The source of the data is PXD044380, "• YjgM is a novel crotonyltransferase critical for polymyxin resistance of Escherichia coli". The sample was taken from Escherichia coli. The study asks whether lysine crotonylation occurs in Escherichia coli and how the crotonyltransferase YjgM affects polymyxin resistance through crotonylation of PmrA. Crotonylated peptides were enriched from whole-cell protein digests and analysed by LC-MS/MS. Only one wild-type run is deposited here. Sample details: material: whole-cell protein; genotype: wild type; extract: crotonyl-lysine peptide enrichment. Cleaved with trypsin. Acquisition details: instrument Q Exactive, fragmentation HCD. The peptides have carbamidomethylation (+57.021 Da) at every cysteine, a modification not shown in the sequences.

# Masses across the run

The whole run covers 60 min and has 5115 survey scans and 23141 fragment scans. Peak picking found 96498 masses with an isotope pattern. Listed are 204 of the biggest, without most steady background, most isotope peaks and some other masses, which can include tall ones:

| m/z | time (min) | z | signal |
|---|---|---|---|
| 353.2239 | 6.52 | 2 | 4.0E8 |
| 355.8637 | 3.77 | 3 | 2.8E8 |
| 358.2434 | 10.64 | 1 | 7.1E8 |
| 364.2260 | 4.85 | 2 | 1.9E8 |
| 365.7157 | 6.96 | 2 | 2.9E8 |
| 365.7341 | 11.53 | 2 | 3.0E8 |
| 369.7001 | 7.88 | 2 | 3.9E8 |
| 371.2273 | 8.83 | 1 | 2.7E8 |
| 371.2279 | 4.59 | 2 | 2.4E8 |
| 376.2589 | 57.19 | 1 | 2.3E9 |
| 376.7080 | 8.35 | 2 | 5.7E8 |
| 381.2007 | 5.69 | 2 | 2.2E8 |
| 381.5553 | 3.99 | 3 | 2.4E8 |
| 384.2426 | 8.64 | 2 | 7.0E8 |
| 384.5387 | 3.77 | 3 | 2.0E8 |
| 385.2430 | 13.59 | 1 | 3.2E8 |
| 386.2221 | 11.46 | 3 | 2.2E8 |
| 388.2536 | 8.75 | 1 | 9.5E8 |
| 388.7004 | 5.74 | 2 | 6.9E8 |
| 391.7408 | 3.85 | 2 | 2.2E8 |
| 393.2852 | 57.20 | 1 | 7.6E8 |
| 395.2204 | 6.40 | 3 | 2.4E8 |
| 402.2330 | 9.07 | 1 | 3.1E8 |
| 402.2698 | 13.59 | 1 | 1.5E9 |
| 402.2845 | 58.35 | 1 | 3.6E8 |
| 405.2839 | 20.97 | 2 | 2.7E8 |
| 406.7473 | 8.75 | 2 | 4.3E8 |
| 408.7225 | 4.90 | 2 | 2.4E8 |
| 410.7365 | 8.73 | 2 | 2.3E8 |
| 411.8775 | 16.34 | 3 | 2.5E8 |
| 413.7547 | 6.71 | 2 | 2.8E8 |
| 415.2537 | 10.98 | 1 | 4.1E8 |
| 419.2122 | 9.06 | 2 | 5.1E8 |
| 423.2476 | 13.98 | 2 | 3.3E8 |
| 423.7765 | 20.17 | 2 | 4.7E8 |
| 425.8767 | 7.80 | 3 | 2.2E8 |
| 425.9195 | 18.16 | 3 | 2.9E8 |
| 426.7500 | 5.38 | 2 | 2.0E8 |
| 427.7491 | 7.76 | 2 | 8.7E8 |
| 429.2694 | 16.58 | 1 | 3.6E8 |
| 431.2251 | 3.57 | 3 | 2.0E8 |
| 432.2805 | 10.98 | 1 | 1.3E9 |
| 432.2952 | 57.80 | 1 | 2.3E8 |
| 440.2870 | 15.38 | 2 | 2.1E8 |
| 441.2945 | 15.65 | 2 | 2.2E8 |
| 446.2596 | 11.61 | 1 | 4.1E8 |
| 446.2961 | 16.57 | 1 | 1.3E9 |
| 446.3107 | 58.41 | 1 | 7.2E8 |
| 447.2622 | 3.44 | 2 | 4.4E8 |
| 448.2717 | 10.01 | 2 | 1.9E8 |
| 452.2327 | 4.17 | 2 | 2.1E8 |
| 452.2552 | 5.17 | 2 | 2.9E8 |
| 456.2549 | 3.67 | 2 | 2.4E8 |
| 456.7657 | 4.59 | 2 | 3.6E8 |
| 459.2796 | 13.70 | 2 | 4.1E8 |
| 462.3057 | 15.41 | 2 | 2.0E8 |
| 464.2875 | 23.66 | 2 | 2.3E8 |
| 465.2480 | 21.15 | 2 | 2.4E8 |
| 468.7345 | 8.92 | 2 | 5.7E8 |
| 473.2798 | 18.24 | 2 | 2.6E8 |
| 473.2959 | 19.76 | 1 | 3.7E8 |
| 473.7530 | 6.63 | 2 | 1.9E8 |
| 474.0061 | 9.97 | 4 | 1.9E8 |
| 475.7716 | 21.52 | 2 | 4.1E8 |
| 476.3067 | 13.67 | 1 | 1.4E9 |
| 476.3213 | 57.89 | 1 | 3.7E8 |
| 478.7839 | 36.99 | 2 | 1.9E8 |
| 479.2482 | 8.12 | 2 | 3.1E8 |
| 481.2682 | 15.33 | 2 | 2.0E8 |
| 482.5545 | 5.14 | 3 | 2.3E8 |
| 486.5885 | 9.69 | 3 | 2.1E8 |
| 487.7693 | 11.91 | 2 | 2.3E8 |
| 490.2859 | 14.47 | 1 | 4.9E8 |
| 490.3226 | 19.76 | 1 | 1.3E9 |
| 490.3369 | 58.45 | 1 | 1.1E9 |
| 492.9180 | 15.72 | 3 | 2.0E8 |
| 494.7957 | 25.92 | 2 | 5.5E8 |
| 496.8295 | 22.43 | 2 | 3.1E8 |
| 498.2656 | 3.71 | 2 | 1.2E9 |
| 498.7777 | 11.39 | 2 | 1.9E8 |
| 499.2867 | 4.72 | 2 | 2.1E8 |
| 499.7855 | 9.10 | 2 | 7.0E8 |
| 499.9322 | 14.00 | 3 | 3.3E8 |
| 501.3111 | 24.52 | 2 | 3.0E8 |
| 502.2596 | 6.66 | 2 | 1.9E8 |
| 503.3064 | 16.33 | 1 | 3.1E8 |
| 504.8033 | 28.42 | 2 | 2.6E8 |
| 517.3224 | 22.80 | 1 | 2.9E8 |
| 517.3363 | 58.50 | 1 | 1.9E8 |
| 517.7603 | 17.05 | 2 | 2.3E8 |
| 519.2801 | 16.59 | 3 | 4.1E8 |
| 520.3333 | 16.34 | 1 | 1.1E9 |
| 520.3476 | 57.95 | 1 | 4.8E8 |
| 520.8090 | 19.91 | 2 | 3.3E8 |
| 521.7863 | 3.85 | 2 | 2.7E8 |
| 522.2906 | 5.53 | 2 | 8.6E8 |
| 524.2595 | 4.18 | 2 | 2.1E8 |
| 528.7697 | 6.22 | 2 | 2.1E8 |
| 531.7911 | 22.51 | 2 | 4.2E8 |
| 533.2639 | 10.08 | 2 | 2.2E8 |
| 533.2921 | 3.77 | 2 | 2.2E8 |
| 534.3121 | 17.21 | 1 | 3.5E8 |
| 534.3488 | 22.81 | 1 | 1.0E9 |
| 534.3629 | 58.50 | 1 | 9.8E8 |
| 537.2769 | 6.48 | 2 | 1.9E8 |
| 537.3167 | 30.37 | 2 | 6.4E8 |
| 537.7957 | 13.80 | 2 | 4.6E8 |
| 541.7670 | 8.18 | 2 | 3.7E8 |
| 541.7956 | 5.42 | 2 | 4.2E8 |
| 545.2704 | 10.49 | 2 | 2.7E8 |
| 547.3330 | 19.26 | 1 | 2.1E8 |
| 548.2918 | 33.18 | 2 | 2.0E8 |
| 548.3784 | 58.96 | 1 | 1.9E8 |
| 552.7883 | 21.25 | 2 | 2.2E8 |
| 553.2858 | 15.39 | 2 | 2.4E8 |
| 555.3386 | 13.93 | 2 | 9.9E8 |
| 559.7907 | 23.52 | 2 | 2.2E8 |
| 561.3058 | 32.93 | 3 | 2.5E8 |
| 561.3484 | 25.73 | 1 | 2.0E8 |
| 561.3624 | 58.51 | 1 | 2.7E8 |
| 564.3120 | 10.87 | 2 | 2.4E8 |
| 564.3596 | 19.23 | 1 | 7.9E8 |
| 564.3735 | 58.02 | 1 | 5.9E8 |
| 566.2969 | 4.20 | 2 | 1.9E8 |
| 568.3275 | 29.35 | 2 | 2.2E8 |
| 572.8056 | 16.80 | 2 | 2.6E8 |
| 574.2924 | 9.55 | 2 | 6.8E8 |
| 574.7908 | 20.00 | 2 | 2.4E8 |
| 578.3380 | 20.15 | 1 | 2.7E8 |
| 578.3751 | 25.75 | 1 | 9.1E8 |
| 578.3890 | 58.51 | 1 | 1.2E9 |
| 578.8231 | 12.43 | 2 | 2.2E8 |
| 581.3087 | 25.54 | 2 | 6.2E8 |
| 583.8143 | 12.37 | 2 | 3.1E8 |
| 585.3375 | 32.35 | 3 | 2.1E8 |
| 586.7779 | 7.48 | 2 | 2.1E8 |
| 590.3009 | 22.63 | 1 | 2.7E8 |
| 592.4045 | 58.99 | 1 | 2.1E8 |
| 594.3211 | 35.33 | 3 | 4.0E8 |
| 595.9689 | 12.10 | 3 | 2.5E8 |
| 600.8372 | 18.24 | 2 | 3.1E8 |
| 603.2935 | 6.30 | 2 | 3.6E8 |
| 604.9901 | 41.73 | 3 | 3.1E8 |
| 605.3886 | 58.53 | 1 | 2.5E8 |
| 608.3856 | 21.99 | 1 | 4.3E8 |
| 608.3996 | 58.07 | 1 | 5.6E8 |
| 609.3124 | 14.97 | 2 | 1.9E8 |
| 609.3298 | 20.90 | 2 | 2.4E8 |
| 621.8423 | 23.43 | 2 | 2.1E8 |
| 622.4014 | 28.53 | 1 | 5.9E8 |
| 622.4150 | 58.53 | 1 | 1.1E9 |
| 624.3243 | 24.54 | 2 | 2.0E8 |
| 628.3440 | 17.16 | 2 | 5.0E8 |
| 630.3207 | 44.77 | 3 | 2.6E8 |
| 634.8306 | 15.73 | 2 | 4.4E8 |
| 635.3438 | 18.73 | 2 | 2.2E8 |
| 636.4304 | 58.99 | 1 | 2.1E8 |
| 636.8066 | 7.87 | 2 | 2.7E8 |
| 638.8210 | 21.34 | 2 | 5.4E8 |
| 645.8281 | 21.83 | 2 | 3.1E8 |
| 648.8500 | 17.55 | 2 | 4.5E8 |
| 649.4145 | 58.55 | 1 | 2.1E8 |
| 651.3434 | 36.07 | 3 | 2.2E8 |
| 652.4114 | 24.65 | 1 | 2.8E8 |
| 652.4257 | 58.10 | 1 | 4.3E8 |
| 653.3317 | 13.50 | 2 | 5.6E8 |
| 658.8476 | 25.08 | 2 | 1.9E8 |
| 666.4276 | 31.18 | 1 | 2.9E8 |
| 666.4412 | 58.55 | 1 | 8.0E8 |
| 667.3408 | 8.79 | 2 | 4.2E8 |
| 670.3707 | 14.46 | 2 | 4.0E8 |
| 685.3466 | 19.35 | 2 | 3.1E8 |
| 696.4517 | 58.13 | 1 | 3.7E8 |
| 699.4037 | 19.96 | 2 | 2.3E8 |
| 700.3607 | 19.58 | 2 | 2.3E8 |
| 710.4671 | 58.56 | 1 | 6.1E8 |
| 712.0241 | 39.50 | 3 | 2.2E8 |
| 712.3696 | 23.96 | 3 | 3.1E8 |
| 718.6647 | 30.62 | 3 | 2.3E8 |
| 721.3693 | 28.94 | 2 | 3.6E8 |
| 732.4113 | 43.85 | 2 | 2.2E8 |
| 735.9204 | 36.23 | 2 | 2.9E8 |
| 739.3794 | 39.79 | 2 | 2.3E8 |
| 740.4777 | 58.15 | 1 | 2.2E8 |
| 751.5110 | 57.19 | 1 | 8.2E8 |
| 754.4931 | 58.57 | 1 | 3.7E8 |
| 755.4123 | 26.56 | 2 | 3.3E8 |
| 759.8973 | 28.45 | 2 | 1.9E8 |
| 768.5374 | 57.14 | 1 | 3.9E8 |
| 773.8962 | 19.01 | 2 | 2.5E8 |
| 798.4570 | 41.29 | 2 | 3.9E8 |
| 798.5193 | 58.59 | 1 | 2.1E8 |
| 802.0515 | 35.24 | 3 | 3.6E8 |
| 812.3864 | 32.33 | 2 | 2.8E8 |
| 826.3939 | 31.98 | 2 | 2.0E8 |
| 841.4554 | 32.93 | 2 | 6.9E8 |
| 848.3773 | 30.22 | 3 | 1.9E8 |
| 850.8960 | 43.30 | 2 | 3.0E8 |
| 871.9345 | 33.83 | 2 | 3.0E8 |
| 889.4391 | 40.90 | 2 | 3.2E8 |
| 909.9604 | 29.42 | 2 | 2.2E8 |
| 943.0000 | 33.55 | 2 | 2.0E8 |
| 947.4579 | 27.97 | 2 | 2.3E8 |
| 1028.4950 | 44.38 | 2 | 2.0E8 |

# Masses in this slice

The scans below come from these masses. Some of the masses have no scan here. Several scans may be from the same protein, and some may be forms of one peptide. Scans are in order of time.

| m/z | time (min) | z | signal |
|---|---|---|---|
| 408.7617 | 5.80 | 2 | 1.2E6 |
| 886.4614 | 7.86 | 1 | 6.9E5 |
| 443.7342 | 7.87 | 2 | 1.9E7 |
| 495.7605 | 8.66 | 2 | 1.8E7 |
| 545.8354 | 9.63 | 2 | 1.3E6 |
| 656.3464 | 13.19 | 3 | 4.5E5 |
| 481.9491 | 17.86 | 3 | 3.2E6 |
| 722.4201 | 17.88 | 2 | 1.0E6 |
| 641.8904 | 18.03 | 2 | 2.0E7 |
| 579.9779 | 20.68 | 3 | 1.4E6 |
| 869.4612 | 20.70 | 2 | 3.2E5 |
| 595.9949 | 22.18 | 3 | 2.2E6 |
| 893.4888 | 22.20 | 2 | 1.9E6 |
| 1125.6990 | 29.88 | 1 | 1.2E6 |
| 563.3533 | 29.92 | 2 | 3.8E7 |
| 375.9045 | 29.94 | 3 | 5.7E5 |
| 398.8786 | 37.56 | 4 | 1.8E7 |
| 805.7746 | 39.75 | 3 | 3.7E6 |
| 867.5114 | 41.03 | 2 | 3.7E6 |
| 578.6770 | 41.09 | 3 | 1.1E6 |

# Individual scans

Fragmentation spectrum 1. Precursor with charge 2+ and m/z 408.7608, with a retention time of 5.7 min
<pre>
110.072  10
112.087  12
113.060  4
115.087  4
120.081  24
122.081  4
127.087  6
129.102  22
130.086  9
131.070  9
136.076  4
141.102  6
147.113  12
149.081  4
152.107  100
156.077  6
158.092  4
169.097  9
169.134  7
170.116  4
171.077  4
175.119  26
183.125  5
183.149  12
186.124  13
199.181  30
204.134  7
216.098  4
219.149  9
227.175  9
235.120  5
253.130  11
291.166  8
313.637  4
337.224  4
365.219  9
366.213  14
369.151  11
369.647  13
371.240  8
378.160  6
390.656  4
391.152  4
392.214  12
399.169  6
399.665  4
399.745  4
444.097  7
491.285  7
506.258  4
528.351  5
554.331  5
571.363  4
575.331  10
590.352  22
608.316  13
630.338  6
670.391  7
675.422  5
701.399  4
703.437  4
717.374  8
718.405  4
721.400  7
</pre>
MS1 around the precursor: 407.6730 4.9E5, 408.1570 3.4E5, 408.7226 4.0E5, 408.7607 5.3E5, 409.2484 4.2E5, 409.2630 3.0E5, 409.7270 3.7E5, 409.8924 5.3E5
Fragment assignments:
147.113 y1
204.134 y2
291.166 y3
392.214 y4
491.285 y5
590.352 y6
703.437 y7
227.175 b2
129.102 y1-H2O
130.086 y1-NH3
186.124 y2-H2O
199.181 a2
Candidates: {"IIVVTSGK": "90%"}
From: Septum site-determining protein MinD (minD, P0AEZ5)

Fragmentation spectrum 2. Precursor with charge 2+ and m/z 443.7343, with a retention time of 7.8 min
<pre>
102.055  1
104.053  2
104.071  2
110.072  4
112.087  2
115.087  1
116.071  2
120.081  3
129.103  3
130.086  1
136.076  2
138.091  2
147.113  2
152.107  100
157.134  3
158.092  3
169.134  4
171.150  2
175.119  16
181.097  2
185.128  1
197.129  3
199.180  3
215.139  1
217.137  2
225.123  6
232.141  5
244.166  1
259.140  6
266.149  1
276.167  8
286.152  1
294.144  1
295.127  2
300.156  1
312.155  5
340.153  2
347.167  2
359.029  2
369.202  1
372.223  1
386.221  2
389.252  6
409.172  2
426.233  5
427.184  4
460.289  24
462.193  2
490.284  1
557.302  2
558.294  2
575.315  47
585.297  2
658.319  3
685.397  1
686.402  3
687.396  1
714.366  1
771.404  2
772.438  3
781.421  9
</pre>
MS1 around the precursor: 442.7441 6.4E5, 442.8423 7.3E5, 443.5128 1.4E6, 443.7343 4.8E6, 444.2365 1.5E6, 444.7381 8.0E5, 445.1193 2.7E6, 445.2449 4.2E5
Fragment assignments:
175.119 y1
276.167 y2
389.252 y3
460.289 y4
575.315 y5
386.221 y6^2+
312.155 b2
427.184 b3
158.092 y1-NH3
259.140 y2-NH3
372.223 y3-NH3
557.302 y5-H2O
558.294 y5-NH3
294.144 b2-H2O
295.127 b2-NH3
409.172 b3-H2O
300.156 int DAL
112.087 R-NH3 immonium
Candidates: {"DK(+68.03)DALTR": "99%"}
From: Septum site-determining protein MinD (minD, P0AEZ5)

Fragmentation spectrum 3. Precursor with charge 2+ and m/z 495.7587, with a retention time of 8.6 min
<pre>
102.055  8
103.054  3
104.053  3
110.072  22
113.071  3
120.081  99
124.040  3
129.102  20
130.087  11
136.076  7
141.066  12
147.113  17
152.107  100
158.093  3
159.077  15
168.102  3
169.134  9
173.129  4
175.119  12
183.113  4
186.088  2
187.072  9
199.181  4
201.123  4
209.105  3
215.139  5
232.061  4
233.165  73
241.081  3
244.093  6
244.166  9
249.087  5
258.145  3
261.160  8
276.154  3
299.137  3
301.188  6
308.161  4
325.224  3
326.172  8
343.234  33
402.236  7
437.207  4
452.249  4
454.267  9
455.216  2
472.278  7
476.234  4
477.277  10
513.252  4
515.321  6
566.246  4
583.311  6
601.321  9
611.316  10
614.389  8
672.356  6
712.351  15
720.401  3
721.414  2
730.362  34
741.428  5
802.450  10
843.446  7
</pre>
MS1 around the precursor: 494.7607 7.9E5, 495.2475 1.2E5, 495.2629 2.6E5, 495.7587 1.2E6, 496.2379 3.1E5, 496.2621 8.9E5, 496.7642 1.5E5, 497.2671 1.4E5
Fragment assignments:
147.113 y1
343.234 y2
472.278 y3
601.321 y4
730.362 y5
843.446 y6
261.160 b2
129.102 y1-H2O
130.087 y1-NH3
325.224 y2-H2O
454.267 y3-H2O
583.311 y4-H2O
712.351 y5-H2O
233.165 a2
308.161 int EK(+68.03)-H2O
326.172 int EK(+68.03)
437.207 int EEK(+68.03)-H2O
455.216 int EEK(+68.03)
102.055 E immonium
120.081 F immonium
Candidates: {"FIEEEK(+68.03)K": "98%"}
From: Septum site-determining protein MinD (minD, P0AEZ5)

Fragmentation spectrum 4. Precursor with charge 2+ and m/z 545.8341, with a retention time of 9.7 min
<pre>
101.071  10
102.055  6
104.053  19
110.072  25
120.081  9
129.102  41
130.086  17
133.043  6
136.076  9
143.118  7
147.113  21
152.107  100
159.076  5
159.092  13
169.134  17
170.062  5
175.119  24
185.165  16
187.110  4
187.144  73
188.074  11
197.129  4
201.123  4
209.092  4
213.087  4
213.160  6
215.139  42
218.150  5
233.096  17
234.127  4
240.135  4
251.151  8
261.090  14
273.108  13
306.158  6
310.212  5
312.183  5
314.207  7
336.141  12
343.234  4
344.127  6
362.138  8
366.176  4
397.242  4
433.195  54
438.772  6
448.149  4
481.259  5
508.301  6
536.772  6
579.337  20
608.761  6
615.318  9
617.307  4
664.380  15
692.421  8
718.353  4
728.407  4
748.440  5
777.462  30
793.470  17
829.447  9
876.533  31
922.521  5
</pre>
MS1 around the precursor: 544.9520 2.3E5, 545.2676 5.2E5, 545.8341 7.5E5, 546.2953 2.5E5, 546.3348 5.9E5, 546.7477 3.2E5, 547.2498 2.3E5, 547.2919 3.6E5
Fragment assignments:
147.113 y1
664.380 y5
777.462 y6
876.533 y7
438.772 y7^2+
215.139 b2
314.207 b3
129.102 y1-H2O
130.086 y1-NH3
197.129 b2-H2O
187.144 a2
136.076 Y immonium
Candidates: {"TLVLYRPTK": "98%"}
From: RNA-binding protein YhbY (yhbY, P0AGK6)

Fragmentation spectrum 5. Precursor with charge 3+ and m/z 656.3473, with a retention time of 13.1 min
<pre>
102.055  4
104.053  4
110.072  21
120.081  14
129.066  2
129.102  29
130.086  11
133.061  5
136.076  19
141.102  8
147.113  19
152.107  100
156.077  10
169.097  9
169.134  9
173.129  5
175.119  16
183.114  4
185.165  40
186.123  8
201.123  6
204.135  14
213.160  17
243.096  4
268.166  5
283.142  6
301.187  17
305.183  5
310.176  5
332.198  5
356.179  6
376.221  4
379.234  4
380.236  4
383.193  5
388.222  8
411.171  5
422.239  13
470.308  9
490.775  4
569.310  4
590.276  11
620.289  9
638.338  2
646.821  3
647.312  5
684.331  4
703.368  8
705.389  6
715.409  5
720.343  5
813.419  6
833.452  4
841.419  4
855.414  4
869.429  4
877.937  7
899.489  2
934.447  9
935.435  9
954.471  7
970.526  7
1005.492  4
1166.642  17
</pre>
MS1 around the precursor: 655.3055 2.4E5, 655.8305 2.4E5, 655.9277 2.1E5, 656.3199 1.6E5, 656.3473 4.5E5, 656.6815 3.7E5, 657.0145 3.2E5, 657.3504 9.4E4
Fragment assignments:
147.113 y1
204.135 y2
301.187 y3
388.222 y4
590.276 y6
703.368 y7
899.489 y8
970.526 y9
1166.642 y11
813.419 y15^2+
877.937 y16^2+
213.160 b2
129.102 y1-H2O
130.086 y1-NH3
186.123 y2-H2O
869.429 y16-NH3^2+
185.165 a2
268.166 int PVA
102.055 E immonium
Candidates: {"LVECNGKPVAK(+68.03)LSDSPGK": "99%"}
From: Nicotinate phosphoribosyltransferase (pncB, P18133)

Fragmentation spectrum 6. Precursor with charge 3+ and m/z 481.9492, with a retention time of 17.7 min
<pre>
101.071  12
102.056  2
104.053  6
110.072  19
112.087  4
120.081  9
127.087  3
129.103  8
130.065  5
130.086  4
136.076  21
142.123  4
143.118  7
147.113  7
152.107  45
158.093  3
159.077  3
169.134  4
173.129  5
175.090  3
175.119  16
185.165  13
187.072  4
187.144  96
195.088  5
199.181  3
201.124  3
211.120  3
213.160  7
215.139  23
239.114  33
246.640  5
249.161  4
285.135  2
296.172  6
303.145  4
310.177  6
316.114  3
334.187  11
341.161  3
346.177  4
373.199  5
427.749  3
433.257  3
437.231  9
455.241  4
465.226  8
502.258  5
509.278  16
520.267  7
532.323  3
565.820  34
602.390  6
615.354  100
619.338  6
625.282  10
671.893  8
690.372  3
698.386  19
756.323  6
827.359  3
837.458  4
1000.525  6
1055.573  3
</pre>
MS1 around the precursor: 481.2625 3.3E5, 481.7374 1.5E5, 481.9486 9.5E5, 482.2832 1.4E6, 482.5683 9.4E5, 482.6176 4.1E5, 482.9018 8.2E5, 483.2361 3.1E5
Fragment assignments:
175.119 y1
698.386 y5
427.749 y6^2+
509.278 y7^2+
565.820 y8^2+
615.354 y9^2+
671.893 y10^2+
215.139 b2
158.093 y1-NH3
837.458 y6-NH3
1000.525 y7-NH3
187.144 a2
185.165 int LV-CO
213.160 int LV
433.257 int LYR
532.323 int VLYR
102.056 E immonium
112.087 R-NH3 immonium
136.076 Y immonium
Candidates: {"TLVLYRPTK(+68.03)ER": "99%"}
From: RNA-binding protein YhbY (yhbY, P0AGK6)

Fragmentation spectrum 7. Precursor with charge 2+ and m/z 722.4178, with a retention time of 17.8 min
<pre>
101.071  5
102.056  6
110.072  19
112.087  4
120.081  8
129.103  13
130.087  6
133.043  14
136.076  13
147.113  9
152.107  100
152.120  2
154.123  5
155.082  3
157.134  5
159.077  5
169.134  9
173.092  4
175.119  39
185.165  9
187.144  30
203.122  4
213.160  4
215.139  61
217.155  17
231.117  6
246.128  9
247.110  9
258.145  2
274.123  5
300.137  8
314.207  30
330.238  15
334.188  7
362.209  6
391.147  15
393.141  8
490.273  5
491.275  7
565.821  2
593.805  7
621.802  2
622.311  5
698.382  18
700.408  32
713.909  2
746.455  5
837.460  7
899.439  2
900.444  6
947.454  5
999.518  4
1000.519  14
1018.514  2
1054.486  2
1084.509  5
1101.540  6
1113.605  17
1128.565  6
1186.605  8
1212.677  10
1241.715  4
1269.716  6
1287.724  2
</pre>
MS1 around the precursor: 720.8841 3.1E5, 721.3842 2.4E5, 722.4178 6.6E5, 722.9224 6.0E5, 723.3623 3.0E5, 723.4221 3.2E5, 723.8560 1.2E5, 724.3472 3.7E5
The same neutral mass as scan 6, at another charge and at about the same time. Shared peaks include that scan's b2, y1, y5 and y8^2+.
Fragment assignments:
175.119 y1
698.382 y5
565.821 y8^2+
215.139 b2
314.207 b3
746.455 b6
1269.716 b10
837.460 y6-NH3
1000.519 y7-NH3
1113.605 y8-NH3
1212.677 y9-NH3
187.144 a2
713.909 prec-NH3^2+
102.056 E immonium
112.087 R-NH3 immonium
136.076 Y immonium
Candidates: {"TLVLYRPTK(+68.03)ER": "90%"}
From: RNA-binding protein YhbY (yhbY, P0AGK6)

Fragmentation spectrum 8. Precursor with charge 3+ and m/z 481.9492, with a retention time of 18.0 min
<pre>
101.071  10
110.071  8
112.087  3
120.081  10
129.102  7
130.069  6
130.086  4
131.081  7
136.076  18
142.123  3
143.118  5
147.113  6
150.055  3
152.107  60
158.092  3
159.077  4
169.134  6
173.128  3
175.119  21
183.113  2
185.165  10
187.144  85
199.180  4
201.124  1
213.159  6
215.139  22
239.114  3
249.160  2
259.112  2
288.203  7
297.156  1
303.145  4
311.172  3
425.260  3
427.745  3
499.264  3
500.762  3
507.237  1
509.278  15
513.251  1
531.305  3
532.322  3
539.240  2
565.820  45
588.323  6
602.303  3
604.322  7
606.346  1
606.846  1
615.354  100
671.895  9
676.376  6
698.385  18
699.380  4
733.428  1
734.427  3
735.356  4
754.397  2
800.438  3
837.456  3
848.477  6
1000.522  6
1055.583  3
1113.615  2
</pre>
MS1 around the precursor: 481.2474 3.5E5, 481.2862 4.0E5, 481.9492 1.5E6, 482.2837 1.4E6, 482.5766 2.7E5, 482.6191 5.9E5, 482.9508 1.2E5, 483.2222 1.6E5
The same precursor as scan 6 and at about the same time. Shared peaks include scan 6's b2, y1, y5, y6^2+, y7^2+, y8^2+, y9^2+ and y10^2+.
Fragment assignments:
175.119 y1
698.385 y5
427.745 y6^2+
509.278 y7^2+
565.820 y8^2+
615.354 y9^2+
671.895 y10^2+
215.139 b2
158.092 y1-NH3
837.456 y6-NH3
1000.522 y7-NH3
500.762 y7-NH3^2+
1113.615 y8-NH3
606.346 y9-H2O^2+
606.846 y9-NH3^2+
187.144 a2
185.165 int LV-CO
213.159 int LV
532.322 int VLYR
112.087 R-NH3 immonium
136.076 Y immonium
Candidates: {"TLVLYRPTK(+68.03)ER": "99%"}
From: RNA-binding protein YhbY (yhbY, P0AGK6)

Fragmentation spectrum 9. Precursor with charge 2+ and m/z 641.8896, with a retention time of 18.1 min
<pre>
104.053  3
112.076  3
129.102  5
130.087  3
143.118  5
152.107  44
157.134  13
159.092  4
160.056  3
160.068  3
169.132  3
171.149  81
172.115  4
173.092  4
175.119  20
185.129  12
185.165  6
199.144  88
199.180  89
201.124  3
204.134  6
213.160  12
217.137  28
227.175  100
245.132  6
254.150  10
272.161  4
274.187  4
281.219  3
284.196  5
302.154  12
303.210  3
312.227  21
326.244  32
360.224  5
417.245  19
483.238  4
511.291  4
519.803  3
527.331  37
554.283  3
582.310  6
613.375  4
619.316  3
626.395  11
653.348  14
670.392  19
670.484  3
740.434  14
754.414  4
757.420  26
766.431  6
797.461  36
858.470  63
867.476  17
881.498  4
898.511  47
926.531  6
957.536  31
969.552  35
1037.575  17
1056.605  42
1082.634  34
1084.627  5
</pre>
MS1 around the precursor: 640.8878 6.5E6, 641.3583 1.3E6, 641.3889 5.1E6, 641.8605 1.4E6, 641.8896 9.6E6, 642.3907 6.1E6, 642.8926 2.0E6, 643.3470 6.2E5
Against scan 1, the neutral mass is about 466.26 Da heavier. Shared peaks include that scan's b2 and y2. Moved by the same mass: scan 1's y3 to 757.420 (y8 here), y4 to 858.470 (y9 here), y5 to 957.536 (y10 here), y6 to 1056.605 (y11 here).
Fragment assignments:
204.134 y2
360.224 y4
417.245 y5
670.392 y7
757.420 y8
858.470 y9
957.536 y10
1056.605 y11
227.175 b2
326.244 b3
129.102 y1-H2O
130.087 y1-NH3
519.803 y11-H2O^2+
199.180 a2
312.227 int IVV
Candidates: {"IIVVTSGK(+68.03)GGVGK": "99%"}
From: Septum site-determining protein MinD (minD, P0AEZ5)

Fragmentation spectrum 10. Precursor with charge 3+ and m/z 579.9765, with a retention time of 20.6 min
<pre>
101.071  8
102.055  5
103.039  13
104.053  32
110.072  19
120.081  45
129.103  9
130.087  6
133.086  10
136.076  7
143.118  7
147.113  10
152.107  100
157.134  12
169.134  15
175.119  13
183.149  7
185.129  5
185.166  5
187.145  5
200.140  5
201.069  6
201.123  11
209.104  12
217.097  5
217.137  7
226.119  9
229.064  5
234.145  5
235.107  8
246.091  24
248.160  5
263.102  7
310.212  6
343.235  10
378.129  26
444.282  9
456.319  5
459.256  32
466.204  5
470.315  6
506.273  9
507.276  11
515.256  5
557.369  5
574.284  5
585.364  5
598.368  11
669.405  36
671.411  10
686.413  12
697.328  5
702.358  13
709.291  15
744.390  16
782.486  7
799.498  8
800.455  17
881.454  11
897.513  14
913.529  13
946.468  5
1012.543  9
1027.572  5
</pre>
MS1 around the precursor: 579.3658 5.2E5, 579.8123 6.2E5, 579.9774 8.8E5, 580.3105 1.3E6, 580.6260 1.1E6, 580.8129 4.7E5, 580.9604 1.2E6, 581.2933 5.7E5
Fragment assignments:
147.113 y1
234.145 y2
459.256 y4
574.284 y5
744.390 y7
185.129 b2
881.454 b7
129.103 y1-H2O
130.087 y1-NH3
157.134 a2
101.071 Q immonium
102.055 E immonium
110.072 H immonium
136.076 Y immonium
Candidates: {"AIAHYEK(+68.03)LGIDPQSK": "99%"}
From: Nicotinate phosphoribosyltransferase (pncB, P18133)

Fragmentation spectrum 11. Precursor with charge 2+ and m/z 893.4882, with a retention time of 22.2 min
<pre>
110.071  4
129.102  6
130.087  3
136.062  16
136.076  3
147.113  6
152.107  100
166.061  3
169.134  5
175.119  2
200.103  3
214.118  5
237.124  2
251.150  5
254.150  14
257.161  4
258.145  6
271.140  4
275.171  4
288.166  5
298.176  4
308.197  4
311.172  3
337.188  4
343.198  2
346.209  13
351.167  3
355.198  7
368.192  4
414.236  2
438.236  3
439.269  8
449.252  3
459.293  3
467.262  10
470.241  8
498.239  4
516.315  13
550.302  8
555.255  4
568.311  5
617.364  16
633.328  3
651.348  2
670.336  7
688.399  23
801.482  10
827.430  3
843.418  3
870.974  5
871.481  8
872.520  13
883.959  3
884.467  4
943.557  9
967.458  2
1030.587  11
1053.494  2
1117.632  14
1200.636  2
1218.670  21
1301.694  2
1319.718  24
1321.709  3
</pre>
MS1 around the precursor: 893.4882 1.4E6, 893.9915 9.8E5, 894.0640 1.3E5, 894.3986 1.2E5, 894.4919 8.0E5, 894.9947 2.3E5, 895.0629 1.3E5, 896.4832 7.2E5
Fragment assignments:
147.113 y1
275.171 y2
346.209 y3
459.293 y4
516.315 y5
617.364 y6
688.399 y7
801.482 y8
872.520 y9
943.557 y10
1030.587 y11
1117.632 y12
1218.670 y13
1319.718 y14
214.118 b3
271.140 b4
467.262 b5
568.311 b6
843.418 b9
129.102 y1-H2O
130.087 y1-NH3
257.161 y2-H2O
258.145 y2-NH3
449.252 b5-H2O
550.302 b6-H2O
651.348 b7-H2O
439.269 a5
200.103 int AQ
254.150 int GK(+68.03)
298.176 int K(+68.03)T
337.188 int GK(+68.03)T-H2O
343.198 int SAAI
355.198 int GK(+68.03)T
Candidates: {"GGVGK(+68.03)TTSSAAIATGLAQK": "99%"}
From: Septum site-determining protein MinD (minD, P0AEZ5)

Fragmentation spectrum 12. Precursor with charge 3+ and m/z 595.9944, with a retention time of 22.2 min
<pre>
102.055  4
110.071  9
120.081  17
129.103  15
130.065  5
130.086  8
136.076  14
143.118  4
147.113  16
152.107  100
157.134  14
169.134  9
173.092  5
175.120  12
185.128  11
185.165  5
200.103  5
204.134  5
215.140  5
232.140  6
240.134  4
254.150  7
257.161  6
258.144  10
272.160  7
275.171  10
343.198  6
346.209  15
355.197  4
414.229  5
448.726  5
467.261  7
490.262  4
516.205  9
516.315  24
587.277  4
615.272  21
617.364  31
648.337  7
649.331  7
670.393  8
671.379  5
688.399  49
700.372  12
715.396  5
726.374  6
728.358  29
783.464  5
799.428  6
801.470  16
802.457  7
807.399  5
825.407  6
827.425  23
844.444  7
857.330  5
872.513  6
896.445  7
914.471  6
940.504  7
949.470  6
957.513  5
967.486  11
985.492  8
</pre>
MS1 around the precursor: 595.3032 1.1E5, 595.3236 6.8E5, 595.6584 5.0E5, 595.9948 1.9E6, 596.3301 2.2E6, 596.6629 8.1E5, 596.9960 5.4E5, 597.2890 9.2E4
The same neutral mass as scan 11, in a different charge state and at about the same time. The peaks in common include that scan's b5, y1, y2, y3, y5, y6, y7 and y9.
Fragment assignments:
147.113 y1
275.171 y2
346.209 y3
516.315 y5
617.364 y6
688.399 y7
872.513 y9
467.261 b5
985.492 b11
129.103 y1-H2O
130.086 y1-NH3
257.161 y2-H2O
258.144 y2-NH3
670.393 y7-H2O
671.379 y7-NH3
825.407 b9-H2O
896.445 b10-H2O
448.726 b10-H2O^2+
967.486 b11-H2O
254.150 int TGL-H2O
272.160 int TGL
343.198 int SAAI
355.197 int GK(+68.03)T
Candidates: {"GGVGK(+68.03)TTSSAAIATGLAQK": "99%"}
From: Septum site-determining protein MinD (minD, P0AEZ5)

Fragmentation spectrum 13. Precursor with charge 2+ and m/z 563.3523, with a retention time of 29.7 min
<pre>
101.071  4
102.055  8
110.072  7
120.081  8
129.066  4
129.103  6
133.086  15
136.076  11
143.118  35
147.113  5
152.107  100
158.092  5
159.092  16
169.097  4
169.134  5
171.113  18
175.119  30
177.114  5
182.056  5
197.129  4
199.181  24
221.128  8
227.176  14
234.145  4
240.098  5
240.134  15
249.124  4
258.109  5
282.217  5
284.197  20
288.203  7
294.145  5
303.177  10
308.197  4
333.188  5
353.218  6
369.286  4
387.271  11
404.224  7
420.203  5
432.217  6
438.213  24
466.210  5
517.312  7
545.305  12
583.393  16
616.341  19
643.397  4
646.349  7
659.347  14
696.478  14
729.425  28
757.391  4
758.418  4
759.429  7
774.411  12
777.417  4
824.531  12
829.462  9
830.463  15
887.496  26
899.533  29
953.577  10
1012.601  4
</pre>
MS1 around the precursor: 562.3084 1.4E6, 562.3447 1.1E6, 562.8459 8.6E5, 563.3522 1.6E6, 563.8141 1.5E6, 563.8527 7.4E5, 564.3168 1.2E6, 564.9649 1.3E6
Fragment assignments:
175.119 y1
545.305 y4
616.341 y5
729.425 y6
899.533 y8
227.176 b2
284.197 b3
158.092 y1-NH3
199.181 a2
Candidates: {"ILGILASK(+68.03)SR": "99%"}
From: Septum site-determining protein MinD (minD, P0AEZ5)

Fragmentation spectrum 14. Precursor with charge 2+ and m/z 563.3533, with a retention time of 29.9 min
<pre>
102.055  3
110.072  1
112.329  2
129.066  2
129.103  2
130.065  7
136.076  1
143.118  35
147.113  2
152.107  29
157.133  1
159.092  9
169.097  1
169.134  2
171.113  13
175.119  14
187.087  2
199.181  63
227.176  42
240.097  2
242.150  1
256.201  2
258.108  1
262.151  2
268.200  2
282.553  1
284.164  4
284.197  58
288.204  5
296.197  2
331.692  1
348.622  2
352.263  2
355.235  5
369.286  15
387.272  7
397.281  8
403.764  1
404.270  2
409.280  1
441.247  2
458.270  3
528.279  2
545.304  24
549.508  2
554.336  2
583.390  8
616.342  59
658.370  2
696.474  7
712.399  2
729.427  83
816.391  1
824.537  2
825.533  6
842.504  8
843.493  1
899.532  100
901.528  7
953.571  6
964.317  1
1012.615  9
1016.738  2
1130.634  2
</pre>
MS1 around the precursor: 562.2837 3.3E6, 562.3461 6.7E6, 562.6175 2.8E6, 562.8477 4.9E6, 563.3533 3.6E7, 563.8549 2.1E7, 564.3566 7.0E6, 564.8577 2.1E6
The same precursor as scan 13 and at about the same time. Shared peaks include that scan's b2, b3, y1, y4, y5, y6 and y8.
Fragment assignments:
175.119 y1
262.151 y2
458.270 y3
545.304 y4
616.342 y5
729.427 y6
842.504 y7
899.532 y8
1012.615 y9
227.176 b2
284.197 b3
397.281 b4
441.247 y3-NH3
528.279 y4-NH3
712.399 y6-NH3
199.181 a2
256.201 a3
369.286 a4
143.118 int LG-CO
171.113 int LG
355.235 int GILA
Candidates: {"ILGILASK(+68.03)SR": "99%"}
From: Septum site-determining protein MinD (minD, P0AEZ5)

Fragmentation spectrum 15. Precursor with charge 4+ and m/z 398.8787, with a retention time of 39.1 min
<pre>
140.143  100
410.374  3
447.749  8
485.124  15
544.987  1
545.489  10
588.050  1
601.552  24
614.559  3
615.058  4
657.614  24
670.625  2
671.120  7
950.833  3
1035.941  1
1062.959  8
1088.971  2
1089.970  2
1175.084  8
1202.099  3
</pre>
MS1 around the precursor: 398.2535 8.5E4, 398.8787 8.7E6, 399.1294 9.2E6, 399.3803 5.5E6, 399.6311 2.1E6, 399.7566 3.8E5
Fragment assignments: no ion series assigned
Candidates: no peptide assigned

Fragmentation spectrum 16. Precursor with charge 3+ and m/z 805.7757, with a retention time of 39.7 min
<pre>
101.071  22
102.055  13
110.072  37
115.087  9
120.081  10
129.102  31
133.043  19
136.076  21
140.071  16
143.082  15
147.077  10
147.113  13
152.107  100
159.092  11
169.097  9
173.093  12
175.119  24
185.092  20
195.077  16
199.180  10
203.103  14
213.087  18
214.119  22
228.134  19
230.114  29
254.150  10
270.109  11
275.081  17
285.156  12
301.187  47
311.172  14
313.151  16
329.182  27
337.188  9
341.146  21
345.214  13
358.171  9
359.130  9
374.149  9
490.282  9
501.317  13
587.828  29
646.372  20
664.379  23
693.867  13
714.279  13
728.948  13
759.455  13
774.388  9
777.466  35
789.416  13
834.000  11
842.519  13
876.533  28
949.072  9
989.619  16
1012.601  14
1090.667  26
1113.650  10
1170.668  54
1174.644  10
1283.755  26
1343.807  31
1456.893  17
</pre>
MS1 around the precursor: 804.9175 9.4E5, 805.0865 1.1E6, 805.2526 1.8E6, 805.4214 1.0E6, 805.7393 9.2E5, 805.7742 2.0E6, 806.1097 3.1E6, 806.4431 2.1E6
Against scan 4, this peptide measures about 1324.65 Da heavier. Shared peaks include scan 4's y1, y5, y6 and y7.
Fragment assignments:
147.113 y1
345.214 y3
501.317 y4
664.379 y5
777.466 y6
876.533 y7
989.619 y8
1090.667 y9
1343.807 y11
1456.893 y12
728.948 y12^2+
842.519 y14^2+
949.072 y16^2+
129.102 y1-H2O
646.372 y5-H2O
759.455 y6-H2O
834.000 y14-NH3^2+
213.087 b2-H2O
270.109 b3-H2O
341.146 b4-H2O
102.055 a1
203.103 a2
230.114 int TGA
374.149 int CNV
101.071 Q immonium
133.043 C(cam) immonium
136.076 Y immonium
Candidates: {"ETGACNVQVIGK(+68.03)TLVLYRPTK": "99%"}
From: RNA-binding protein YhbY (yhbY, P0AGK6)

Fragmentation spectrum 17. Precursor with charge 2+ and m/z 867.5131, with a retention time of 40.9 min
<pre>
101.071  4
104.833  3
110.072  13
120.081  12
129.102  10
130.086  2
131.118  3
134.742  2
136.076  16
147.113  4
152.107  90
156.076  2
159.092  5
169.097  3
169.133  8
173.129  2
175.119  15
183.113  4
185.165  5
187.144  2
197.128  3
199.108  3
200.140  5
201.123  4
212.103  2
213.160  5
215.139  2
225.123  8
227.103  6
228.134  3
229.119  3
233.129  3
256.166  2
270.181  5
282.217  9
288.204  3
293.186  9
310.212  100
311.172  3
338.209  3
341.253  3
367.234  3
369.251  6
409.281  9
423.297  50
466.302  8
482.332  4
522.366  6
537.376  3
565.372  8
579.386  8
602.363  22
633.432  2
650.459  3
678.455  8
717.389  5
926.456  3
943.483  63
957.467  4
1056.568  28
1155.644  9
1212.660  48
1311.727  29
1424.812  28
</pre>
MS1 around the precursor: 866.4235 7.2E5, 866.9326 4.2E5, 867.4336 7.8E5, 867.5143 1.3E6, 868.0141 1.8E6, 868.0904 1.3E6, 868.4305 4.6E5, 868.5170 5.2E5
Fragment assignments:
175.119 y1
288.204 y2
602.363 y5
717.389 y6
943.483 y8
1056.568 y9
1155.644 y10
1212.660 y11
1311.727 y12
1424.812 y13
310.212 b2
423.297 b3
522.366 b4
579.386 b5
678.455 b6
926.456 y8-NH3
293.186 b2-NH3
282.217 a2
650.459 a6
185.165 int LV-CO
199.108 int PE-CO
213.160 int LV
227.103 int PE
256.166 int VGV
270.181 int LVG
367.234 int GVIP
369.251 int LVGV
409.281 int K(+68.03)LV
466.302 int K(+68.03)LVG
101.071 Q immonium
Candidates: {"IK(+68.03)LVGVIPEDQSVLR": "99%"}
From: Septum site-determining protein MinD (minD, P0AEZ5)

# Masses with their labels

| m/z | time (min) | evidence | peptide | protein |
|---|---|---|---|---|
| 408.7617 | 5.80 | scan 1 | IIVVTSGK | minD |
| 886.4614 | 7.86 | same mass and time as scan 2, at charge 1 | DK(+68.03)DALTR | minD |
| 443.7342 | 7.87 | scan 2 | DK(+68.03)DALTR | minD |
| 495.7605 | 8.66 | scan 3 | FIEEEK(+68.03)K | minD |
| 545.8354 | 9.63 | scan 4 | TLVLYRPTK | yhbY |
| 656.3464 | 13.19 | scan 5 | LVECNGKPVAK(+68.03)LSDSPGK | pncB |
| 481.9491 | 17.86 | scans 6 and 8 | TLVLYRPTK(+68.03)ER | yhbY |
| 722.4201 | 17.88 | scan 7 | TLVLYRPTK(+68.03)ER | yhbY |
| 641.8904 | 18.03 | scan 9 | IIVVTSGK(+68.03)GGVGK | minD |
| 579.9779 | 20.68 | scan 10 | AIAHYEK(+68.03)LGIDPQSK | pncB |
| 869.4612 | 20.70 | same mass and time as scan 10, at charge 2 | AIAHYEK(+68.03)LGIDPQSK | pncB |
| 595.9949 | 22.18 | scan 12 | GGVGK(+68.03)TTSSAAIATGLAQK | minD |
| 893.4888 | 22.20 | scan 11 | GGVGK(+68.03)TTSSAAIATGLAQK | minD |
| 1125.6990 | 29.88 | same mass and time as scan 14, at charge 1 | ILGILASK(+68.03)SR | minD |
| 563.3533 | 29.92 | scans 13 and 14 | ILGILASK(+68.03)SR | minD |
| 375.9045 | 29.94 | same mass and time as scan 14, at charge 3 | ILGILASK(+68.03)SR | minD |
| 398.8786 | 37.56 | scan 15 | not assigned | - |
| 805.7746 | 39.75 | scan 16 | ETGACNVQVIGK(+68.03)TLVLYRPTK | yhbY |
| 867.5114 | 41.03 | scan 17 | IK(+68.03)LVGVIPEDQSVLR | minD |
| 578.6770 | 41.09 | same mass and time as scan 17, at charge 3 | IK(+68.03)LVGVIPEDQSVLR | minD |

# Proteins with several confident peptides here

- Scans 1, 2, 3, 9, 11, 12, 13, 14 and 17: 7 peptides of Septum site-determining protein MinD (minD, P0AEZ5). These scans cover residues 4-30, 93-99, 156-165, 205-219 and 255-261 of its 270 residues.
- Scans 4, 6, 7, 8 and 16: 3 peptides of RNA-binding protein YhbY (yhbY, P0AGK6). These scans cover residues 69-91 of its 97 residues.
- Scans 5 and 10: 2 peptides of Nicotinate phosphoribosyltransferase (pncB, P18133). These scans cover residues 294-308 and 358-375 of its 400 residues.